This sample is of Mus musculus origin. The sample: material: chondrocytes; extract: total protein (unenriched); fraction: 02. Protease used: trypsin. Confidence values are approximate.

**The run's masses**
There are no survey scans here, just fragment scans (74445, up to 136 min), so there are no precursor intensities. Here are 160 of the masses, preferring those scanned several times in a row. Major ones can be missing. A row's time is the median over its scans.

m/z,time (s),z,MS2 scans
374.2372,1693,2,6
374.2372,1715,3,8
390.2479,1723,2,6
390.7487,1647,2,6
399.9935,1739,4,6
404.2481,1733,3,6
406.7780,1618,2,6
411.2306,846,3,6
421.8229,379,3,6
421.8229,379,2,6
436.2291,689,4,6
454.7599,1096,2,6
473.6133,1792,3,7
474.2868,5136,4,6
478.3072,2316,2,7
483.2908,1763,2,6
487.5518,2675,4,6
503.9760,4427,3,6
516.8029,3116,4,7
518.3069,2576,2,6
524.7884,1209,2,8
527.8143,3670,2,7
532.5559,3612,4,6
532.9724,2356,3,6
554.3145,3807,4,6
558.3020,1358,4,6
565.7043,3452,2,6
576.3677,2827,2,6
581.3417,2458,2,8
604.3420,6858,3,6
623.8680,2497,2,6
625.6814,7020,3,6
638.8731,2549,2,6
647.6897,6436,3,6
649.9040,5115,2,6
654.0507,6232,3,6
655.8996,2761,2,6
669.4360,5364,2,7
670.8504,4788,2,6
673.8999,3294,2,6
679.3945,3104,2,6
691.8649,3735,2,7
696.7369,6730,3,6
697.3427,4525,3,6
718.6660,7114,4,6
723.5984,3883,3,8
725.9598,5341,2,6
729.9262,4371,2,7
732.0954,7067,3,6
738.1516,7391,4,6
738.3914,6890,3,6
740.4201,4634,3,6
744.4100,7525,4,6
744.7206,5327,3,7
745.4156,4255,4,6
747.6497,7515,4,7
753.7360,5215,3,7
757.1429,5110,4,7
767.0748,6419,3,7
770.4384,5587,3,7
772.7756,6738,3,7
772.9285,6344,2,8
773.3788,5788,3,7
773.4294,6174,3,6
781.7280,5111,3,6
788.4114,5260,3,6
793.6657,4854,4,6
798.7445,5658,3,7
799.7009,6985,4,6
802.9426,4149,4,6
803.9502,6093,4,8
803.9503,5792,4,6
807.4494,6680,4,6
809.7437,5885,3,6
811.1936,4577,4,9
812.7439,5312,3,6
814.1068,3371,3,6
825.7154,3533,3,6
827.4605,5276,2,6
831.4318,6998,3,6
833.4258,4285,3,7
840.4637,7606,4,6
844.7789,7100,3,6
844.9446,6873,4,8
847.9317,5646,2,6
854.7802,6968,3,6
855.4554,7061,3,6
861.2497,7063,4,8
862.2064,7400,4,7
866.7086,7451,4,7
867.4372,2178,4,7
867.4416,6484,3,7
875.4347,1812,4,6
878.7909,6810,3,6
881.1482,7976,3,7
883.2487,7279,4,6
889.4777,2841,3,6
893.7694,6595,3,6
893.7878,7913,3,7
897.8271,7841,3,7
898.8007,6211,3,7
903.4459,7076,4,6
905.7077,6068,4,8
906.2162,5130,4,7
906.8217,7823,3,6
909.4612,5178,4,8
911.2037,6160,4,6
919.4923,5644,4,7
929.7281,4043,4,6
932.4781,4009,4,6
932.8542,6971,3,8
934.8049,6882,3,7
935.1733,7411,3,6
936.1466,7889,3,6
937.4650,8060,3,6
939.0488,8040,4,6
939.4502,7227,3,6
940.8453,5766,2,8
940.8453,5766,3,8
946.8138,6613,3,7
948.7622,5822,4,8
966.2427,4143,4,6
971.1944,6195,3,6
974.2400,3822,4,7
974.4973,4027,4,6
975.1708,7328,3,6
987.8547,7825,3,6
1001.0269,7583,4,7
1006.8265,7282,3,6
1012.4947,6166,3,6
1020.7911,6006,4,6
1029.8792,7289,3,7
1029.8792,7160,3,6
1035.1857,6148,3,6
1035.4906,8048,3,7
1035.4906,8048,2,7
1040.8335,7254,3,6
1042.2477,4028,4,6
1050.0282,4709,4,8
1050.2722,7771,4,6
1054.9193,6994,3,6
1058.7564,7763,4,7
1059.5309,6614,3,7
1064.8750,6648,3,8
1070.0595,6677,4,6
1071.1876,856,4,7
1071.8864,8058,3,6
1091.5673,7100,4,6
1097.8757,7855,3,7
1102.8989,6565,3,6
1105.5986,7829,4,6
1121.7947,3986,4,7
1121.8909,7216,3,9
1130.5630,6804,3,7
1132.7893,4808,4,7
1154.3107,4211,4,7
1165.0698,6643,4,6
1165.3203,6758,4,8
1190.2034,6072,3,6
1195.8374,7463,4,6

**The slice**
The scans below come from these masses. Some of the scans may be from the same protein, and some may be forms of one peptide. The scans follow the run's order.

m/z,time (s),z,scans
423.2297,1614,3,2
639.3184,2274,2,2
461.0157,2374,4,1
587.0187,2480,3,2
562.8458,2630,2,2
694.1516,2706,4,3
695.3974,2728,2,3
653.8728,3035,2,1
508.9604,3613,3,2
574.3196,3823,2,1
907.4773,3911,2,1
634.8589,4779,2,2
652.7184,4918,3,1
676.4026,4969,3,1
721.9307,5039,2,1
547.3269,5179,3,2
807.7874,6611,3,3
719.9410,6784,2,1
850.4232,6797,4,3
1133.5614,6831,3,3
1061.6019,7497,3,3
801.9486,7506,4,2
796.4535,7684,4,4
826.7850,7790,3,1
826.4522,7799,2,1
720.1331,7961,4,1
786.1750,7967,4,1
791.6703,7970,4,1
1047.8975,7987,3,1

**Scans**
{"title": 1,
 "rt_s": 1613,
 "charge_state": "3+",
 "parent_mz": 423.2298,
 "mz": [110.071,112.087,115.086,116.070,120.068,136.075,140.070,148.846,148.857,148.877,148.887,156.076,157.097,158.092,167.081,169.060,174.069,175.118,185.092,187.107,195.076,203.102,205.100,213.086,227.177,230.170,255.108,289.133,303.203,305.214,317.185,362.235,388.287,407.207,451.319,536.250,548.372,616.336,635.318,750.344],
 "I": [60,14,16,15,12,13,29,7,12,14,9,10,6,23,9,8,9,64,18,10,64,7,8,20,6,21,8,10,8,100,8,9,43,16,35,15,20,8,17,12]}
Annotated peaks: 112.087: imm R-NH3; 158.092: y(1)-NH3; 175.118: y(1); 289.133: y(2)-NH3; 305.214: whole tag; 317.185: b(3)²⁺; 362.235: b(1); 407.207: y(3); 536.250: y(4); 616.336: b(3)-NH3; 635.318: y(5); 750.344: y(6)
First choice: [TMTpro]-GRDVETMR [0.99]
Source protein: Importin subunit alpha-4 (Kpna3, O35344)

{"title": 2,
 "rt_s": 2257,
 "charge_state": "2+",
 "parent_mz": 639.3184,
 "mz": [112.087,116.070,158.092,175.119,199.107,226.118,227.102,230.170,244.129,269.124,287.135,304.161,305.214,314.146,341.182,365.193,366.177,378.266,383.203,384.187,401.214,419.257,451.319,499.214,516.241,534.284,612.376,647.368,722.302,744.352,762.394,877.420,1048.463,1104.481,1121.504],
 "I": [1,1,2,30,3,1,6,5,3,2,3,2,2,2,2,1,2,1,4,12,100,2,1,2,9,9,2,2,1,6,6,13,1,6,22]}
Annotated peaks: 112.087: imm R-NH3; 158.092: y(1)-NH3; 175.119: y(1); 199.107: int. PE-CO; 227.102: int. PE; 287.135: y(2)-NH3; 304.161: y(2); 305.214: whole tag; 383.203: y(3)-H2O; 384.187: y(3)-NH3; 401.214: y(3); 419.257: b(1); 499.214: y(4)-NH3; 516.241: y(4); 534.284: b(2); 647.368: b(3); 744.352: y(6); 762.394: b(4); 877.420: b(5)
First choice: [TMTpro]-NDLDDPER [0.99]
Source protein: Splicing factor 3B subunit 3 (Sf3b3, Q921M3)

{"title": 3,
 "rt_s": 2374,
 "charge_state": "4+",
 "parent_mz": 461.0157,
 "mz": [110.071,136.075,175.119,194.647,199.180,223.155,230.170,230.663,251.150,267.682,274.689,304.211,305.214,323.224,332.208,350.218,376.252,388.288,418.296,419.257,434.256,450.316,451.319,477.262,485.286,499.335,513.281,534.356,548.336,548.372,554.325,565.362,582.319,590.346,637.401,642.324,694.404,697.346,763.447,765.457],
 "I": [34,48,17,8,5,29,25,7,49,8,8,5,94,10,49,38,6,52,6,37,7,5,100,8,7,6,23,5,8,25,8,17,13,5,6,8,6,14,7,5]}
Annotated peaks: 110.071: imm H; 136.075: imm Y; 223.155: a(2); 251.150: b(2); 305.214: whole tag; 332.208: b(3)-H2O; 350.218: b(3); 451.319: y(1); 485.286: a(4); 499.335: y(3)²⁺; 513.281: b(4); 548.336: y(2)-NH3; 565.362: y(2); 642.324: b(5)
First choice: HLVYESDK[TMTpro]NK[TMTpro] [0.99]
Source protein: Reticulocalbin-1 (Rcn1, Q05186)

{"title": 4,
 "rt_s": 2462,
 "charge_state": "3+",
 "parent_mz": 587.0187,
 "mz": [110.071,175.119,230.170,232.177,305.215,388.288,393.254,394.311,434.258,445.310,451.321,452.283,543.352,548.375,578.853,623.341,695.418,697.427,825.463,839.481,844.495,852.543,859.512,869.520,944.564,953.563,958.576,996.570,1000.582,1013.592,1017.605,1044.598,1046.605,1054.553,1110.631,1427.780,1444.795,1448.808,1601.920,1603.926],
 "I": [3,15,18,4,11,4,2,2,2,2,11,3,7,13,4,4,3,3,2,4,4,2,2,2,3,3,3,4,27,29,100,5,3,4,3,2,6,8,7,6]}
Annotated peaks: 305.215: whole tag; 451.321: y(1); 548.375: y(2); 852.543: b(2); 1110.631: b(4)
First choice: [TMTpro]-K[TMTpro]DEETPK[TMTpro] [0.90]
Source protein: Remodeling and spacing factor 1 (Rsf1, E9PWW9)

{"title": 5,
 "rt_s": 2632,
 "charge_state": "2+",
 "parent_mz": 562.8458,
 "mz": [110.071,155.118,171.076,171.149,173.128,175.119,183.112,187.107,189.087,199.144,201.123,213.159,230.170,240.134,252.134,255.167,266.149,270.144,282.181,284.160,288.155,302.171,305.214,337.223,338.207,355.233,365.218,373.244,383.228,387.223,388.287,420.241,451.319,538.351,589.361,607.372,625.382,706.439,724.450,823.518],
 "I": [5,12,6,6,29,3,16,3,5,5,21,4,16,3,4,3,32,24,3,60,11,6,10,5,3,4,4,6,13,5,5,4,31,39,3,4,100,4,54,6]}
Annotated peaks: 171.076: int. ST-H2O; 171.149: int. VV-CO; 173.128: a(2); 183.112: b(2)-H2O; 187.107: int. VS; 189.087: int. ST; 199.144: int. VV; 201.123: b(2); 270.144: int. STV-H2O; 284.160: b(3)-H2O; 288.155: int. STV; 302.171: b(3); 305.214: whole tag; 383.228: b(4)-H2O; 387.223: int. STVV; 451.319: y(1); 538.351: y(2); 607.372: y(3)-H2O; 625.382: y(3); 706.439: y(4)-H2O; 724.450: y(4); 823.518: y(5)
First choice: ISTVVSSK[TMTpro] [0.99]
Source protein: Signal recognition particle 14 kDa protein (Srp14, P16254)

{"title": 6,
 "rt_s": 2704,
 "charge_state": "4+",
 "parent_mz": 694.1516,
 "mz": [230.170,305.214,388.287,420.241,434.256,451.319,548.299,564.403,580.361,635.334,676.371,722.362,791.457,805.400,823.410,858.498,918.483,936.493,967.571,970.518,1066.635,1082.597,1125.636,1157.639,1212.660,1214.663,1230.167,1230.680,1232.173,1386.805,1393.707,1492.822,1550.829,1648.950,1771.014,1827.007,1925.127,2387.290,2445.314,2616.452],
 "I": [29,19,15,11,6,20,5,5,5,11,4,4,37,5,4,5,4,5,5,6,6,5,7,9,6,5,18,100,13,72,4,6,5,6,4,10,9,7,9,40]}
Annotated peaks: 305.214: whole tag; 434.256: b(1); 451.319: y(1); 580.361: y(2); 676.371: b(7)²⁺; 791.457: y(4); 1125.636: b(5); 1550.829: b(9); 1648.950: y(9)
First choice: [TMTpro]-ESGDK[TMTpro]PEAQK[TMTpro]PNEK[TMTpro] [0.99]
Source protein: Hypoxia up-regulated protein 1 (Hyou1, Q9JKR6)
Probable second peptide in the scan: [TMTpro]-DQSSTLK[TMTpro] (2+), giving 548.299: b(2); 564.403: y(2); 635.334: b(3); 722.362: b(4); 823.410: b(5); 936.493: b(6); 967.571: y(6)

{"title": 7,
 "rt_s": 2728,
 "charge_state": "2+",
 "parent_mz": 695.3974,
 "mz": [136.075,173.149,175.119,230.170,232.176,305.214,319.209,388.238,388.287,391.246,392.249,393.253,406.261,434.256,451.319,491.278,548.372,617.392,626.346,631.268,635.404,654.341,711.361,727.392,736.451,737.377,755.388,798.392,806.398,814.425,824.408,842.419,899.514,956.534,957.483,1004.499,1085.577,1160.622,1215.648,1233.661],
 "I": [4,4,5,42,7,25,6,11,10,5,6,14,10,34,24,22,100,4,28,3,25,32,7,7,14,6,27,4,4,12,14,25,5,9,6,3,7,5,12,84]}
Annotated peaks: 136.075: imm Y; 305.214: whole tag; 406.261: a(1); 434.256: b(1); 451.319: y(1); 491.278: b(2); 548.372: y(2); 617.392: y(3)-H2O; 626.346: a(3); 635.404: y(3); 654.341: b(3); 727.392: a(4); 736.451: y(4); 737.377: b(4)-H2O; 755.388: b(4); 814.425: a(5); 824.408: b(5)-H2O; 842.419: b(5); 899.514: y(5); 956.534: y(6)
First choice: [TMTpro]-EGYTSPK[TMTpro] [0.99]
Source protein: Prolyl endopeptidase (Prep, Q9QUR6)

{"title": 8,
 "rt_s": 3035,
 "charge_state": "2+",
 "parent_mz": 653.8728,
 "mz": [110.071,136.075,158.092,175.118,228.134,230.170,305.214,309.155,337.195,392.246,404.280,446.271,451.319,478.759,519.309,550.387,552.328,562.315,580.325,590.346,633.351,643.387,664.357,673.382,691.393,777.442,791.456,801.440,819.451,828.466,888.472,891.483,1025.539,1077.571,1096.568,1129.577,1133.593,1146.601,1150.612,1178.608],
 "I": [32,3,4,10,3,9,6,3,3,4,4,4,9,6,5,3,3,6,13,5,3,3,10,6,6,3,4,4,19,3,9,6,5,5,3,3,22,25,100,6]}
Annotated peaks: 158.092: y(1)-NH3; 175.118: y(1); 305.214: whole tag; 392.246: b(1); 643.387: y(6); 664.357: b(4); 777.442: b(5); 828.466: y(8); 891.483: b(6)
First choice: [TMTpro]-SSGQLNLAGR [0.90]
Source protein: Leucine-rich repeat-containing protein 40 (Lrrc40, Q9CRC8)

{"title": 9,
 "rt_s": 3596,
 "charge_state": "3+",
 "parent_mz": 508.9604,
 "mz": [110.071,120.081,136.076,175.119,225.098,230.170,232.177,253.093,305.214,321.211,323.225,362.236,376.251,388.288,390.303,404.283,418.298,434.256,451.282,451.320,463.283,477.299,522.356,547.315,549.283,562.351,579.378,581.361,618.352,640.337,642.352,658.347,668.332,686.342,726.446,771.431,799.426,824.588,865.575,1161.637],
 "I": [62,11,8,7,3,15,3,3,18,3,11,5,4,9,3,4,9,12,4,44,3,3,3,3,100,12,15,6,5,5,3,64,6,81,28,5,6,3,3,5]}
Annotated peaks: 110.071: imm H; 120.081: imm F; 225.098: int. DH-CO; 253.093: int. DH; 305.214: whole tag; 434.256: b(1); 451.320: y(1); 549.283: b(2); 562.351: y(2)-NH3; 579.378: y(2); 658.347: a(3); 668.332: b(3)-H2O; 686.342: b(3); 726.446: y(3); 771.431: a(4); 799.426: b(4)
First choice: [TMTpro]-EDHIFQK[TMTpro] [0.99]
Source protein: Programmed cell death protein 2 (Pdcd2, P46718)

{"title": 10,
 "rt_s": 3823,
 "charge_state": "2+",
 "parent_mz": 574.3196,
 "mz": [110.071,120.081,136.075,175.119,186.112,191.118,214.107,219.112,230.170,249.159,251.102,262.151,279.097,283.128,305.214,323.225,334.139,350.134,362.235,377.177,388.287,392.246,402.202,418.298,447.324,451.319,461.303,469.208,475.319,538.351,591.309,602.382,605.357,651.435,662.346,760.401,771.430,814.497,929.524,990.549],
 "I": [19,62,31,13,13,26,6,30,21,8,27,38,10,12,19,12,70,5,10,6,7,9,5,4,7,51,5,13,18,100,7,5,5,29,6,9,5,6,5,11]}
Annotated peaks: 120.081: imm F; 136.075: imm Y; 191.118: a(2); 219.112: b(2); 251.102: int. DY-CO; 279.097: int. DY; 305.214: whole tag; 334.139: b(3); 350.134: int. ADY; 451.319: y(1); 538.351: y(2); 651.435: y(3); 814.497: y(4); 929.524: y(5)
First choice: FADYISK[TMTpro] [0.98]
Source protein: PRA1 family protein 3 (Arl6ip5, Q8R5J9)

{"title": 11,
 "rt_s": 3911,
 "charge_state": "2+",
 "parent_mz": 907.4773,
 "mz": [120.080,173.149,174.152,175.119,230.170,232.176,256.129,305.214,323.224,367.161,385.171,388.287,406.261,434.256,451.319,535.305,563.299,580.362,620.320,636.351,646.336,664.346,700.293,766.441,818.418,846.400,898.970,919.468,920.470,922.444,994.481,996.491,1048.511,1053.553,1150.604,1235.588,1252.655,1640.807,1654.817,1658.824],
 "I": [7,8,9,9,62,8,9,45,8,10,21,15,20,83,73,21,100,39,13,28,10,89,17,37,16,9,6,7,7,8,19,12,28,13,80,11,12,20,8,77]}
Annotated peaks: 256.129: int. TPG; 305.214: whole tag; 385.171: int. ETPG; 406.261: a(1); 434.256: b(1); 451.319: y(1); 535.305: a(2); 563.299: b(2); 580.362: y(2); 636.351: a(3); 646.336: b(3)-H2O; 664.346: b(3); 700.293: int. PGTEWE; 766.441: y(3); 818.418: b(5); 898.970: precursor-NH3²⁺; 919.468: b(6); 920.470: b(6) iso1; 1048.511: b(7); 1053.553: y(6); 1150.604: y(7)
First choice: [TMTpro]-EETPGTEWEK[TMTpro] [0.99]
Source protein: Clathrin light chain B (Cltb, Q6IRU5)

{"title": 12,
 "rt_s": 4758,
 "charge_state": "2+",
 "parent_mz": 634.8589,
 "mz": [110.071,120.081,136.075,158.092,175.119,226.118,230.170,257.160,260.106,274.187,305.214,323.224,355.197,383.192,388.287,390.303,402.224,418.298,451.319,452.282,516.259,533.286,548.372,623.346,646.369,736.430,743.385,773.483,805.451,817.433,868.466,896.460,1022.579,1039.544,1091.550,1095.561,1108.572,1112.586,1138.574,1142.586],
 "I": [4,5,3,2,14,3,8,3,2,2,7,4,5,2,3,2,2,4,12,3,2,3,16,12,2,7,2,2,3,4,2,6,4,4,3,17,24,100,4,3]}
Annotated peaks: 120.081: imm F; 158.092: y(1)-NH3; 175.119: y(1); 257.160: y(2)-NH3; 274.187: y(2); 305.214: whole tag; 452.282: b(1); 516.259: y(4)-NH3; 533.286: y(4); 623.346: b(3); 646.369: y(5); 736.430: b(4); 743.385: y(6)-NH3; 817.433: y(7); 868.466: a(5); 896.460: b(5)
First choice: [TMTpro]-FGNIC[Carbamidomethyl]VVR [0.99]
Source protein: Splicing factor 3B subunit 3 (Sf3b3, Q921M3)

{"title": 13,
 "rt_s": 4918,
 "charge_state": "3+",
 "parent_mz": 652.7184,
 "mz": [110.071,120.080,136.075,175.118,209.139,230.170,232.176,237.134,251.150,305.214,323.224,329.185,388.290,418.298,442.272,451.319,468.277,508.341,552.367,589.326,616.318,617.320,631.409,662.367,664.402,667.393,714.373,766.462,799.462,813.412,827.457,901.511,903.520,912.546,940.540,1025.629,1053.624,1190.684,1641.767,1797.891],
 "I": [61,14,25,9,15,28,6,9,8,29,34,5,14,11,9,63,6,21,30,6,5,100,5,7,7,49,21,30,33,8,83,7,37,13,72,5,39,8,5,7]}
Annotated peaks: 110.071: imm H; 209.139: int. HV-CO; 237.134: int. HV; 251.150: int. IH; 305.214: whole tag; 451.319: y(1); 552.367: y(2); 589.326: a(3); 617.320: b(3); 667.393: y(3); 714.373: b(4); 766.462: y(4); 799.462: a(5); 827.457: b(5); 903.520: y(5); 912.546: a(6); 940.540: b(6); 1025.629: a(7); 1053.624: b(7); 1190.684: b(8)
First choice: [TMTpro]-Q[Ammonia-loss]SNPLLIHVDTK[TMTpro] [0.40]; else [TMTpro]-QSN[Ammonia-loss]PLLIHVDTK[TMTpro] [0.35]; else none of these [0.25]
The fragments leave the site open.
Source protein: Prolyl endopeptidase (Prep, Q9QUR6), if the peptide is right

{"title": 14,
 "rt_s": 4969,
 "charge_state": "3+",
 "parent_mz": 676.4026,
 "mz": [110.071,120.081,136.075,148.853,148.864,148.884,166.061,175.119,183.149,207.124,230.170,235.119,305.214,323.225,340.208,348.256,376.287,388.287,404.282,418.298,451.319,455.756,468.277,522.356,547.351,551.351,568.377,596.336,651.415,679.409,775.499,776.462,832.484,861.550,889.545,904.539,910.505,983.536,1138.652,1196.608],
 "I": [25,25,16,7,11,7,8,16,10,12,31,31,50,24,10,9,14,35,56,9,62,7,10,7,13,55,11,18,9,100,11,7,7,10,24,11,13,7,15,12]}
Annotated peaks: 110.071: imm H; 120.081: imm F; 207.124: int. PH-CO; 235.119: int. PH; 305.214: whole tag; 376.287: a(1); 404.282: b(1); 547.351: int. NK[TMTpro]; 551.351: b(2); 651.415: a(3); 679.409: b(3); 775.499: y(4); 776.462: b(4); 861.550: a(5); 889.545: b(5); 904.539: y(5); 910.505: int. PHENK[TMTpro]; 1138.652: y(7)
First choice: [TMTpro]-VFQPLPHENK[TMTpro]PL [0.99]
Source protein: Cystatin-B (Cstb, Q62426)

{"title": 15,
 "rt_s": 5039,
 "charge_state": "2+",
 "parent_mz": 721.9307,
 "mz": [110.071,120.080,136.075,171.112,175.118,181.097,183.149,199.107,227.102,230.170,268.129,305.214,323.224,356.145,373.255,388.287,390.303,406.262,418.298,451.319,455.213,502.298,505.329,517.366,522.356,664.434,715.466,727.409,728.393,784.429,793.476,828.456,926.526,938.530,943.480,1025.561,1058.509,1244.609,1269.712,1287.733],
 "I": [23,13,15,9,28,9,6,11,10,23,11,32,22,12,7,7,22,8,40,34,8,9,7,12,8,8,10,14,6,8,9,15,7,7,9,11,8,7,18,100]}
Annotated peaks: 175.118: y(1); 305.214: whole tag; 356.145: int. PEE; 373.255: y(3); 390.303: a(1); 418.298: b(1); 455.213: int. PEEV; 502.298: y(4); 505.329: b(2); 715.466: b(4); 728.393: y(6); 938.530: y(8); 1025.561: y(9)
First choice: [TMTpro]-LSPIPEEVVR [0.99]
Source protein: Remodeling and spacing factor 1 (Rsf1, E9PWW9)

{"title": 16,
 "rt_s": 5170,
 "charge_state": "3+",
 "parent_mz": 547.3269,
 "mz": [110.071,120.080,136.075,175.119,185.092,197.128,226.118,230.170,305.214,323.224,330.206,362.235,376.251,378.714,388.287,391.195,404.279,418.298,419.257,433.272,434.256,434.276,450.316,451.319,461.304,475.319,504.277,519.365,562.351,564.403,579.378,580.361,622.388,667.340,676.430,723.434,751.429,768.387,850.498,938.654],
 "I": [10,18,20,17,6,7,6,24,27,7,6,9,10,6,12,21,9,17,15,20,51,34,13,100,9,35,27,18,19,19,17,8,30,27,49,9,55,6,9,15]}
Annotated peaks: 120.080: imm F; 226.118: int. PQ; 305.214: whole tag; 330.206: y(3)-NH3²⁺; 362.235: b(1); 451.319: y(1); 475.319: b(2); 562.351: y(2)-NH3; 579.378: y(2); 622.388: b(3); 676.430: y(3); 723.434: a(4); 751.429: b(4); 850.498: b(5)
First choice: [TMTpro]-GLFEVNPQK[TMTpro] [0.99]
Source protein: Adipocyte plasma membrane-associated protein (Apmap, Q9D7N9)

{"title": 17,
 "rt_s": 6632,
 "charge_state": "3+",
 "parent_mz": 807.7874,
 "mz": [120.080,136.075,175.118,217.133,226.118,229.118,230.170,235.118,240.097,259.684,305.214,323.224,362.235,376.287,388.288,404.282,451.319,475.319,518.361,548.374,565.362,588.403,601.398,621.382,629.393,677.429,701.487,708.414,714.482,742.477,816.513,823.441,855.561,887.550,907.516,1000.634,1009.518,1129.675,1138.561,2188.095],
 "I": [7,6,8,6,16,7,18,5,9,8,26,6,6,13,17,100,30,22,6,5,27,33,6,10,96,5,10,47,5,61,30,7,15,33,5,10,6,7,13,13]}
Annotated peaks: 305.214: whole tag; 362.235: b(1); 451.319: y(1); 475.319: b(2); 565.362: y(2); 588.403: b(3); 701.487: b(4); 816.513: b(5); 887.550: b(6); 907.516: y(5); 1000.634: b(7); 1129.675: b(8)
First choice: [TMTpro]-GIILDALEQQEDNINK[TMTpro] [0.99]
Source protein: PRA1 family protein 3 (Arl6ip5, Q8R5J9)

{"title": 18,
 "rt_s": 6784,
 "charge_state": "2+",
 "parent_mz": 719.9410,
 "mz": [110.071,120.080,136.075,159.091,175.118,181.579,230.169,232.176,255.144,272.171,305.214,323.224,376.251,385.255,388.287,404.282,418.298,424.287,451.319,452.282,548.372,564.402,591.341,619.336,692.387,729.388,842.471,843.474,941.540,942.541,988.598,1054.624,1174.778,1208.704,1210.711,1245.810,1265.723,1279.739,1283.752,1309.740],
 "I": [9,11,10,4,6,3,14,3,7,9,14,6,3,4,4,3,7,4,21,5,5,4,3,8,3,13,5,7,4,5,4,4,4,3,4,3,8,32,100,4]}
Annotated peaks: 120.080: imm F; 136.075: imm Y; 175.118: y(1); 255.144: y(2)-NH3; 272.171: y(2); 305.214: whole tag; 385.255: y(3); 424.287: a(1); 452.282: b(1); 729.388: b(3); 842.471: b(4); 941.540: b(5); 1054.624: b(6)
First choice: [TMTpro]-FYNLVLLPR [0.99]
Source protein: Bystin (Bysl, O54825)

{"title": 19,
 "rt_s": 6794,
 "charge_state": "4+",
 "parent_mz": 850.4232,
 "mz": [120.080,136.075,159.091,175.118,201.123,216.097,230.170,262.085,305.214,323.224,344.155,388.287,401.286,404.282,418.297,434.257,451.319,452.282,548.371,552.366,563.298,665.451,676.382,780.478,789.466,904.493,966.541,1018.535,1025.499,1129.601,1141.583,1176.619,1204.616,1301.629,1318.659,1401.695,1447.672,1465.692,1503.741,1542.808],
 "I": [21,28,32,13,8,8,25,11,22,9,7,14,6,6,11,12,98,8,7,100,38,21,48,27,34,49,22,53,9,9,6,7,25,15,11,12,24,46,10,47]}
Annotated peaks: 120.080: imm F; 136.075: imm Y; 159.091: imm W; 216.097: int. SQ; 262.085: int. NM[Oxidation]; 305.214: whole tag; 344.155: int. GSQA; 434.257: b(1); 451.319: y(1); 552.366: y(2); 563.298: b(2); 665.451: y(3); 676.382: b(3); 780.478: y(4); 789.466: b(4); 904.493: b(5); 966.541: y(6); 1018.535: b(6); 1129.601: y(7); 1176.619: a(7); 1204.616: b(7); 1301.629: b(8)-NH3; 1318.659: b(8); 1401.695: b(9)-CH4SO; 1447.672: b(9)-H2O; 1465.692: b(9)
First choice: [TMTpro]-EEILDNWNM[Oxidation]FVGSQATNYGEDLTK[TMTpro] [0.99]
Source protein: Reticulocalbin-1 (Rcn1, Q05186)

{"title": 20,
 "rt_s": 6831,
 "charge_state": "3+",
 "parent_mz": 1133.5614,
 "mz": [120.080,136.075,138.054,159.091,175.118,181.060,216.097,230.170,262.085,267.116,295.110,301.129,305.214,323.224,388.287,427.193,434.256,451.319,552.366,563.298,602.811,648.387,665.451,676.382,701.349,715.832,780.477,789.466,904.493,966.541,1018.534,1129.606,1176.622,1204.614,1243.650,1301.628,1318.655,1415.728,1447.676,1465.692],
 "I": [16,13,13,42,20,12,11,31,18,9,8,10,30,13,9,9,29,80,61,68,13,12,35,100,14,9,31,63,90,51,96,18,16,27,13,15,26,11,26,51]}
Same neutral mass as scan 19, in a different charge state. Shared peaks include that scan's b(8), b(9), y(1), y(2), y(3), y(4), y(6) and y(7).
Annotated peaks: 120.080: imm F; 136.075: imm Y; 159.091: imm W; 216.097: int. SQ; 262.085: int. NM[Oxidation]; 267.116: int. M[Oxidation]F-CO; 295.110: int. M[Oxidation]F; 301.129: int. NW; 305.214: whole tag; 434.256: b(1); 451.319: y(1); 552.366: y(2); 563.298: b(2); 648.387: a(3); 665.451: y(3); 676.382: b(3); 780.477: y(4); 789.466: b(4); 904.493: b(5); 966.541: y(6); 1018.534: b(6); 1129.606: y(7); 1176.622: a(7); 1204.614: b(7); 1243.650: y(8); 1301.628: b(8)-NH3; 1318.655: b(8); 1415.728: y(10); 1447.676: b(9)-H2O; 1465.692: b(9)
First choice: [TMTpro]-EEILDNWNM[Oxidation]FVGSQATNYGEDLTK[TMTpro] [0.99]
Source protein: Reticulocalbin-1 (Rcn1, Q05186)

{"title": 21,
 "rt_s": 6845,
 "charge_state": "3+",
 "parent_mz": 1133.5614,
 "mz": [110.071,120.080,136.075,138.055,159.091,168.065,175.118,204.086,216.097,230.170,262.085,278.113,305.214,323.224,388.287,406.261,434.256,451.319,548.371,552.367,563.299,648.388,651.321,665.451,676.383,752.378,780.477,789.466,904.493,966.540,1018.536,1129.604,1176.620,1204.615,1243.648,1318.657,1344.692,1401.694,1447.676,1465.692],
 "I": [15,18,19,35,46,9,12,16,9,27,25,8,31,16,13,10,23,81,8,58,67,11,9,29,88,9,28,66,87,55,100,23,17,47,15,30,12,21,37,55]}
Same precursor as scan 20 and at about the same time. Recurring here: that scan's b(9), y(1), y(2), y(3), y(4), y(6), y(7) and y(8).
Annotated peaks: 120.080: imm F; 136.075: imm Y; 159.091: imm W; 216.097: int. SQ; 262.085: int. NM[Oxidation]; 278.113: int. NY; 305.214: whole tag; 406.261: a(1); 434.256: b(1); 451.319: y(1); 552.367: y(2); 563.299: b(2); 648.388: a(3); 665.451: y(3); 676.383: b(3); 780.477: y(4); 789.466: b(4); 904.493: b(5); 966.540: y(6); 1018.536: b(6); 1129.604: y(7); 1176.620: a(7); 1204.615: b(7); 1243.648: y(8); 1318.657: b(8); 1344.692: y(9); 1401.694: b(9)-CH4SO; 1447.676: b(9)-H2O; 1465.692: b(9)
First choice: [TMTpro]-EEILDNWNM[Oxidation]FVGSQATNYGEDLTK[TMTpro] [0.99]
Source protein: Reticulocalbin-1 (Rcn1, Q05186)

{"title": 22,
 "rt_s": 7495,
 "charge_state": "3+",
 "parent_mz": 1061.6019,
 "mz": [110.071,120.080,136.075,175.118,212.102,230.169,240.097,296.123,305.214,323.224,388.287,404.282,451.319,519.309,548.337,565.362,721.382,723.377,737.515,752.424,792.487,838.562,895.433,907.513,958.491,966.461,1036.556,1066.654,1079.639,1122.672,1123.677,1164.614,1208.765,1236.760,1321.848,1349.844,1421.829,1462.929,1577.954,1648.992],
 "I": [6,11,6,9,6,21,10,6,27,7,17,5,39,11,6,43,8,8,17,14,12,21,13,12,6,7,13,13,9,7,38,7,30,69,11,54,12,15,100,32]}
Against scan 17, the neutral mass is about 761.44 Da heavier. Recurring here: scan 17's y(1), y(2) and y(5). Moved by the same mass: that scan's b(1) to 1123.677 (b(5) here), b(2) to 1236.760 (b(6) here), b(3) to 1349.844 (b(7) here), b(4) to 1462.929 (b(8) here), b(5) to 1577.954 (b(9) here).
Annotated peaks: 305.214: whole tag; 451.319: y(1); 548.337: y(2)-NH3; 565.362: y(2); 737.515: b(1); 792.487: y(4); 838.562: b(2); 907.513: y(5); 1036.556: y(6); 1066.654: b(4); 1123.677: b(5); 1164.614: y(7); 1208.765: a(6); 1236.760: b(6); 1321.848: a(7); 1349.844: b(7); 1462.929: b(8); 1577.954: b(9); 1648.992: b(10)
First choice: [TMTpro]-K[TMTpro]TPMGIILDALEQQEDNINK[TMTpro] [0.99]
Source protein: PRA1 family protein 3 (Arl6ip5, Q8R5J9)

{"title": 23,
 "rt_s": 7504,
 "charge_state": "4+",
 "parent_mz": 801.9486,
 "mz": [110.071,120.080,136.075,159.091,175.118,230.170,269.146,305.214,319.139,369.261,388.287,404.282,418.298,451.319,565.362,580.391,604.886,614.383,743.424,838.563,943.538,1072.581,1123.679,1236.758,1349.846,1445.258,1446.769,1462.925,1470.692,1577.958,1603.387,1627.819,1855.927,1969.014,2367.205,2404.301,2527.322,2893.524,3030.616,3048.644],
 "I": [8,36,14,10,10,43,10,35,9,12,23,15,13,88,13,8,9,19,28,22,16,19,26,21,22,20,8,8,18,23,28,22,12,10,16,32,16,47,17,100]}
Compared with scan 22, this peptide measures about 21.98 Da heavier. Shared peaks include that scan's b(2), b(5), b(6), b(7), b(8), b(9), y(1) and y(2).
Annotated peaks: 305.214: whole tag; 369.261: b(1)²⁺; 451.319: y(1); 565.362: y(2); 838.563: b(2); 1123.679: b(5); 1236.758: b(6); 1349.846: b(7); 1462.925: b(8); 1577.958: b(9); 1627.819: y(11); 1855.927: y(13); 1969.014: y(14); 2367.205: y(18); 2527.322: b(17)
First choice: [TMTpro]-K[TMTpro]TPMGIILDALEQQEDNINK[TMTpro] and a sodium ion in place of a proton (+21.982 Da), position not fixed by the fragments [0.90]
Source protein: PRA1 family protein 3 (Arl6ip5, Q8R5J9)

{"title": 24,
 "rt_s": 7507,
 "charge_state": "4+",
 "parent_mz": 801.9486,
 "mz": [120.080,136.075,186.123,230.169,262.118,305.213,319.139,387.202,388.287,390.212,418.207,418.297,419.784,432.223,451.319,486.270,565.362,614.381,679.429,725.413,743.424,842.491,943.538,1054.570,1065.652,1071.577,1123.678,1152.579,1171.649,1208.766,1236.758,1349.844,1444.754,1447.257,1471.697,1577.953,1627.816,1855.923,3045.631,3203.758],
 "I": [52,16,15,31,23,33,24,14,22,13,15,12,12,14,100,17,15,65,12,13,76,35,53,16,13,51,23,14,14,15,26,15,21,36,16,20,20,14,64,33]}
Annotated peaks: 305.213: whole tag; 419.784: b(2)²⁺; 451.319: y(1); 565.362: y(2); 1123.678: b(5); 1208.766: a(6); 1236.758: b(6); 1349.844: b(7); 1577.953: b(9); 1627.816: y(11); 1855.923: y(13)
First choice: [TMTpro]-K[TMTpro]TPMGIILDALEQQEDNINK[TMTpro] with a sodium ion in place of a proton (+21.982 Da); the site is not settled [0.40]; else none of these [0.60]
Source protein: PRA1 family protein 3 (Arl6ip5, Q8R5J9), if the peptide is right

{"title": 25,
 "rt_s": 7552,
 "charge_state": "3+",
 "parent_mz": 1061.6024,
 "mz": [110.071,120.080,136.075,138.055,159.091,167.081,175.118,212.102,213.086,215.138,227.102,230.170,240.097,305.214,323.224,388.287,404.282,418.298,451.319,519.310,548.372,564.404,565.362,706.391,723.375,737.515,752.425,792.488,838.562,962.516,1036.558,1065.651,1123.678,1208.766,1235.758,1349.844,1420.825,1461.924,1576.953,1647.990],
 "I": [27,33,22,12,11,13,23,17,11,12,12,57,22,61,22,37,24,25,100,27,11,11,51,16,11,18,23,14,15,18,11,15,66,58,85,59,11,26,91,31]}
Same precursor as scan 22. Shared peaks include that scan's b(1), b(2), b(5), b(7), y(1), y(2), y(4) and y(6).
Annotated peaks: 305.214: whole tag; 451.319: y(1); 565.362: y(2); 737.515: b(1); 792.488: y(4); 838.562: b(2); 1036.558: y(6); 1123.678: b(5); 1349.844: b(7)
First choice: [TMTpro]-K[TMTpro]TPMGIILDALEQQEDNINK[TMTpro] [0.90]
Source protein: PRA1 family protein 3 (Arl6ip5, Q8R5J9)

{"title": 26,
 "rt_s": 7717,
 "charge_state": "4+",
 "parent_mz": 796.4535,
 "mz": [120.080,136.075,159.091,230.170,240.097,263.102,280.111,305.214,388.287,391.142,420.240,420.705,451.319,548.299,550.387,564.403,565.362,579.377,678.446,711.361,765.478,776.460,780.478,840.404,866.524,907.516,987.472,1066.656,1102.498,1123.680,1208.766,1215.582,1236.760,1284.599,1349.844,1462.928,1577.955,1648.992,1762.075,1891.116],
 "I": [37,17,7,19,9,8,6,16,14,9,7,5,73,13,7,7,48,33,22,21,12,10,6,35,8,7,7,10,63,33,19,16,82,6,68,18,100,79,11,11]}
The same neutral mass as scan 25, at another charge, but 3 min later. Shared peaks include that scan's b(5), b(7), y(1) and y(2).
Annotated peaks: 305.214: whole tag; 451.319: y(1); 565.362: y(2); 678.446: y(3); 711.361: y(9)²⁺; 780.478: b(9)-H2O²⁺; 907.516: y(5); 1066.656: b(4); 1123.680: b(5); 1208.766: a(6); 1236.760: b(6); 1349.844: b(7); 1462.928: b(8); 1577.955: b(9); 1648.992: b(10); 1762.075: b(11); 1891.116: b(12)
First choice: [TMTpro]-K[TMTpro]TPMGIILDALEQQEDNINK[TMTpro] [0.99]
Source protein: PRA1 family protein 3 (Arl6ip5, Q8R5J9)
Probable second peptide in the scan: [TMTpro]-DAGYEFDIC[Carbamidomethyl]FTSVQK[TMTpro] (3+), giving 548.299: b(3); 579.377: y(2); 765.478: y(4); 840.404: b(5); 866.524: y(5); 987.472: b(6); 1102.498: b(7); 1215.582: b(8)

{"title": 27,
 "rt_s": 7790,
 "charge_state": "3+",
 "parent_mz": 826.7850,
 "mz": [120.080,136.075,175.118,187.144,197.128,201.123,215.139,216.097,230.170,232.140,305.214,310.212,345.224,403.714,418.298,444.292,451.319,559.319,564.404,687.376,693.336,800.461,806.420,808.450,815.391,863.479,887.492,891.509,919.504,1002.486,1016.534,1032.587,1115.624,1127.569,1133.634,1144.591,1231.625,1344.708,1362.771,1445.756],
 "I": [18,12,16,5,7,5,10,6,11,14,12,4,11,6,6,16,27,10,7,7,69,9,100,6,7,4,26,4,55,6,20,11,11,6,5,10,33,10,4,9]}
Annotated peaks: 175.118: y(1); 187.144: int. LT-CO; 197.128: int. LT-H2O; 201.123: int. LS; 215.139: int. LT; 216.097: int. SQ; 232.140: y(2); 305.214: whole tag; 345.224: y(3); 444.292: y(4); 559.319: y(5); 687.376: y(6); 693.336: b(4); 800.461: y(7); 806.420: b(5); 887.492: y(8); 891.509: a(6); 919.504: b(6); 1016.534: y(9); 1032.587: b(7); 1115.624: b(8)-H2O; 1127.569: y(10)-NH3; 1133.634: b(8); 1144.591: y(10); 1231.625: y(11); 1344.708: y(12); 1445.756: y(13)
First choice: [TMTpro]-SEGDLILTLSQESLQDVLGR at M+1 [0.99]
Source protein: E1A-binding protein p400 (Ep400, Q8CHI8)

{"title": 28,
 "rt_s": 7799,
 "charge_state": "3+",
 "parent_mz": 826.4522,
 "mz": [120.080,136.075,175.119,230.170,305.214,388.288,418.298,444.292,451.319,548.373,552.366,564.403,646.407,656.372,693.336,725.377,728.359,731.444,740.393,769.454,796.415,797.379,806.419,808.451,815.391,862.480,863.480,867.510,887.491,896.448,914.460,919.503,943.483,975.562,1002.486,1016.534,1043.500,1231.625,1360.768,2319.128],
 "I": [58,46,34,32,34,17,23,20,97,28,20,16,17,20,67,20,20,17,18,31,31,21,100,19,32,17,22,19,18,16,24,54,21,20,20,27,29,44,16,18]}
Annotated peaks: 175.119: y(1); 305.214: whole tag; 444.292: y(4); 693.336: b(4); 806.419: b(5); 887.491: y(8); 919.503: b(6); 1016.534: y(9); 1231.625: y(11)
First choice: [TMTpro]-SEGDLILTLSQESLQDVLGR [0.90]
Source protein: E1A-binding protein p400 (Ep400, Q8CHI8)
Probable second peptide in the scan: [TMTpro]-EMYSVEEAEQLMTLISAAR (3+), giving 728.359: b(3); 731.444: y(7); 815.391: b(4); 862.480: y(8); 914.460: b(5); 975.562: y(9); 1043.500: b(6)

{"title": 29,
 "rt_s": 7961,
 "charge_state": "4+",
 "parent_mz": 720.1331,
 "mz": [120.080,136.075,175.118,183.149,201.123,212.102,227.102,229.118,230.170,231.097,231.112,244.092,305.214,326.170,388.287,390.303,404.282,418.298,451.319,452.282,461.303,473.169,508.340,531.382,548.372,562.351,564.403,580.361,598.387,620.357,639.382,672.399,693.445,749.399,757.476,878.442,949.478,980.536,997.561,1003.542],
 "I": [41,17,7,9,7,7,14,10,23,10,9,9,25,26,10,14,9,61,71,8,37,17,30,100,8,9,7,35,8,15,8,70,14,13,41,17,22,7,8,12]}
Annotated peaks: 120.080: imm F; 201.123: int. EV-CO; 227.102: int. PE; 229.118: int. EV; 231.097: int. TE; 244.092: int. DQ; 305.214: whole tag; 390.303: a(1); 418.298: b(1); 451.319: y(1); 473.169: int. PEMD; 531.382: b(2); 562.351: y(2)-H2O; 580.361: y(2); 693.445: y(3); 757.476: b(4); 1003.542: b(6)
First choice: [TMTpro]-LIPEMDQVFTEVEM[Oxidation]TTLEK[TMTpro] [0.85]; else none of these [0.15]
Source protein: Hypoxia up-regulated protein 1 (Hyou1, Q9JKR6)

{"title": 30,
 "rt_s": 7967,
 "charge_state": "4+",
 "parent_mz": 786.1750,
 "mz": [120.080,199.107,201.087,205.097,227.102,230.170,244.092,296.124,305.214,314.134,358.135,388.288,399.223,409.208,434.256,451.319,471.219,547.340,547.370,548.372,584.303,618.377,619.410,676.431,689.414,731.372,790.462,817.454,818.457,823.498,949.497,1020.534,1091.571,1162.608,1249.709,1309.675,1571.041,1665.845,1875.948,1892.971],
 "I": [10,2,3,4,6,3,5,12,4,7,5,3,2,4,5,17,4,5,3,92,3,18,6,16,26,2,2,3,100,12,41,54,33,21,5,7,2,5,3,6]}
Annotated peaks: 120.080: imm F; 199.107: int. PE-CO; 201.087: int. AE; 205.097: int. FG; 227.102: int. PE; 244.092: int. NE; 296.124: int. PES-H2O; 305.214: whole tag; 314.134: int. PES; 358.135: int. NEN; 434.256: b(1); 451.319: y(1); 471.219: int. LNEN; 547.340: b(2); 548.372: y(2); 618.377: b(3); 619.410: y(3); 676.431: y(4); 689.414: b(4); 790.462: a(5); 818.457: b(5); 823.498: y(5); 949.497: b(6); 1020.534: b(7); 1091.571: b(8); 1162.608: b(9); 1249.709: y(9); 1309.675: b(10); 1665.845: b(13); 1875.948: b(15)-NH3; 1892.971: b(15)
First choice: [TMTpro]-ELAAEMAAAFLNENLPESIFGAPK[TMTpro] [0.99]
Source protein: Splicing factor 3B subunit 3 (Sf3b3, Q921M3)

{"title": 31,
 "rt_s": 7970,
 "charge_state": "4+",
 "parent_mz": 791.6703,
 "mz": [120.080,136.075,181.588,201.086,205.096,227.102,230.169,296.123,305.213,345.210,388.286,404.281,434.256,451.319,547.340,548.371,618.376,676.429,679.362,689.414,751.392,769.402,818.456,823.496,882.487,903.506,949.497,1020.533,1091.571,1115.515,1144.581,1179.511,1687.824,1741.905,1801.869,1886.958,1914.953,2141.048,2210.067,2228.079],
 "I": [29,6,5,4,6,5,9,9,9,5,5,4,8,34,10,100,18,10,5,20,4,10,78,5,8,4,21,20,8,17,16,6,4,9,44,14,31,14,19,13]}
Compared with scan 30, this peptide measures about 21.98 Da heavier. The peaks in common include that scan's b(5), b(6), b(7), b(8), y(1), y(2), y(4) and y(5). Shifted by that mass: scan 30's b(13) to 1687.824, b(15) to 1914.953.
Annotated peaks: 120.080: imm F; 201.086: int. AE; 205.096: int. FG; 227.102: int. PE; 305.213: whole tag; 434.256: b(1); 451.319: y(1); 547.340: b(2); 548.371: y(2); 618.376: b(3); 676.429: y(4); 689.414: b(4); 818.456: b(5); 823.496: y(5); 949.497: b(6); 1020.533: b(7); 1091.571: b(8); 1687.824: b(13); 1741.905: y(13); 1801.869: b(14); 1886.958: a(15); 1914.953: b(15); 2141.048: b(17); 2210.067: b(18)-H2O; 2228.079: b(18)
First choice: [TMTpro]-ELAAEMAAAFLNENLPESIFGAPK[TMTpro], carrying a sodium ion in place of a proton (+21.982 Da) at an undetermined site [0.90]
Source protein: Splicing factor 3B subunit 3 (Sf3b3, Q921M3)

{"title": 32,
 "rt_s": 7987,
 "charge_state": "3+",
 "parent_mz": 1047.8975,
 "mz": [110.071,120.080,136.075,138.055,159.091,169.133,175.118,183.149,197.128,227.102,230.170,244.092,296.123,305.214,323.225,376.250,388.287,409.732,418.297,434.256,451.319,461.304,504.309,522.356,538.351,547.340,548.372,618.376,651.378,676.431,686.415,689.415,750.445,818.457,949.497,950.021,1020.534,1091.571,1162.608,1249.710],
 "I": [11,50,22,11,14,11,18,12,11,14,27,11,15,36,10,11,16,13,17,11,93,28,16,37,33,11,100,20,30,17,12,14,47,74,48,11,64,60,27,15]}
The same neutral mass as scan 30, in a different charge state and at about the same time. The peaks in common include scan 30's b(6), b(7), b(8), b(9), y(1), y(2), y(4) and y(9).
Annotated peaks: 120.080: imm F; 227.102: int. PE; 244.092: int. NE; 305.214: whole tag; 434.256: b(1); 451.319: y(1); 547.340: b(2); 548.372: y(2); 618.376: b(3); 676.431: y(4); 689.415: b(4); 818.457: b(5); 949.497: b(6); 1020.534: b(7); 1091.571: b(8); 1162.608: b(9); 1249.710: y(9)
First choice: [TMTpro]-ELAAEMAAAFLNENLPESIFGAPK[TMTpro] [0.99]
Source protein: Splicing factor 3B subunit 3 (Sf3b3, Q921M3)

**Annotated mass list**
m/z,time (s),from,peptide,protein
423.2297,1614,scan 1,[TMTpro]-GRDVETMR,Kpna3
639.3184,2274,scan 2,[TMTpro]-NDLDDPER,Sf3b3
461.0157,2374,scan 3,HLVYESDK[TMTpro]NK[TMTpro],Rcn1
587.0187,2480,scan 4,[TMTpro]-K[TMTpro]DEETPK[TMTpro],Rsf1
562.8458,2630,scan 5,ISTVVSSK[TMTpro],Srp14
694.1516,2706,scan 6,[TMTpro]-ESGDK[TMTpro]PEAQK[TMTpro]PNEK[TMTpro],Hyou1
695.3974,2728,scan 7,[TMTpro]-EGYTSPK[TMTpro],Prep
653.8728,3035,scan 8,[TMTpro]-SSGQLNLAGR,Lrrc40
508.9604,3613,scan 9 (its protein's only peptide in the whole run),[TMTpro]-EDHIFQK[TMTpro],Pdcd2 (rests on one peptide)
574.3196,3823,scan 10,FADYISK[TMTpro],Arl6ip5
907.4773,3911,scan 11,[TMTpro]-EETPGTEWEK[TMTpro],Cltb
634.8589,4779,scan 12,[TMTpro]-FGNIC[Carbamidomethyl]VVR,Sf3b3
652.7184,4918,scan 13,[TMTpro]-Q[Ammonia-loss]SNPLLIHVDTK[TMTpro] (only a guess),"Prep, if the peptide is right"
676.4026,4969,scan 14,[TMTpro]-VFQPLPHENK[TMTpro]PL,Cstb
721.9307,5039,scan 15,[TMTpro]-LSPIPEEVVR,Rsf1
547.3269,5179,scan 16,[TMTpro]-GLFEVNPQK[TMTpro],Apmap
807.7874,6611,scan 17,[TMTpro]-GIILDALEQQEDNINK[TMTpro],Arl6ip5
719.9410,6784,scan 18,[TMTpro]-FYNLVLLPR,Bysl
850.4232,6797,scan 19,[TMTpro]-EEILDNWNM[Oxidation]FVGSQATNYGEDLTK[TMTpro],Rcn1
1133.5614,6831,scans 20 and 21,[TMTpro]-EEILDNWNM[Oxidation]FVGSQATNYGEDLTK[TMTpro],Rcn1
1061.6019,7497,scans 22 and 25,[TMTpro]-K[TMTpro]TPMGIILDALEQQEDNINK[TMTpro],Arl6ip5
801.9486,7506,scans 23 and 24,[TMTpro]-K[TMTpro]TPMGIILDALEQQEDNINK[TMTpro] with a sodium ion in place of a proton (+21.982 Da) (unlocalised),Arl6ip5
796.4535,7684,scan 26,[TMTpro]-K[TMTpro]TPMGIILDALEQQEDNINK[TMTpro],Arl6ip5
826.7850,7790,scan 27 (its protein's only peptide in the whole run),[TMTpro]-SEGDLILTLSQESLQDVLGR at M+1,Ep400 (rests on one peptide)
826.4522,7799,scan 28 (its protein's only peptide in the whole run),[TMTpro]-SEGDLILTLSQESLQDVLGR,Ep400 (rests on one peptide)
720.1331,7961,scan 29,[TMTpro]-LIPEMDQVFTEVEM[Oxidation]TTLEK[TMTpro],Hyou1
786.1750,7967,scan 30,[TMTpro]-ELAAEMAAAFLNENLPESIFGAPK[TMTpro],Sf3b3
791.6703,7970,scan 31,[TMTpro]-ELAAEMAAAFLNENLPESIFGAPK[TMTpro] with a sodium ion in place of a proton (+21.982 Da) (unlocalised),Sf3b3
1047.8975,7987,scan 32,[TMTpro]-ELAAEMAAAFLNENLPESIFGAPK[TMTpro],Sf3b3

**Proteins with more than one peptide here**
- Scans 2, 12, 30, 31 and 32: 3 peptides of Splicing factor 3B subunit 3 (Sf3b3, Q921M3). These scans cover residues 276-283, 833-856 and 1050-1057 of its 1217 residues.
- Scans 3, 19, 20 and 21: 2 peptides of Reticulocalbin-1 (Rcn1, Q05186). These scans cover residues 281-290 and 297-320 of its 325 residues.
- Scans 4 and 15: 2 peptides of Remodeling and spacing factor 1 (Rsf1, E9PWW9). These scans cover residues 242-248 and 607-616 of its 1441 residues.
- Scans 6 and 29: 2 peptides of Hypoxia up-regulated protein 1 (Hyou1, Q9JKR6). These scans cover residues 656-669 and 841-859 of its 999 residues.
- Scans 10, 17, 22, 23, 25 and 26: 3 peptides of PRA1 family protein 3 (Arl6ip5, Q8R5J9). These scans cover residues 159-185 of its 188 residues. Scan 24 may belong here too.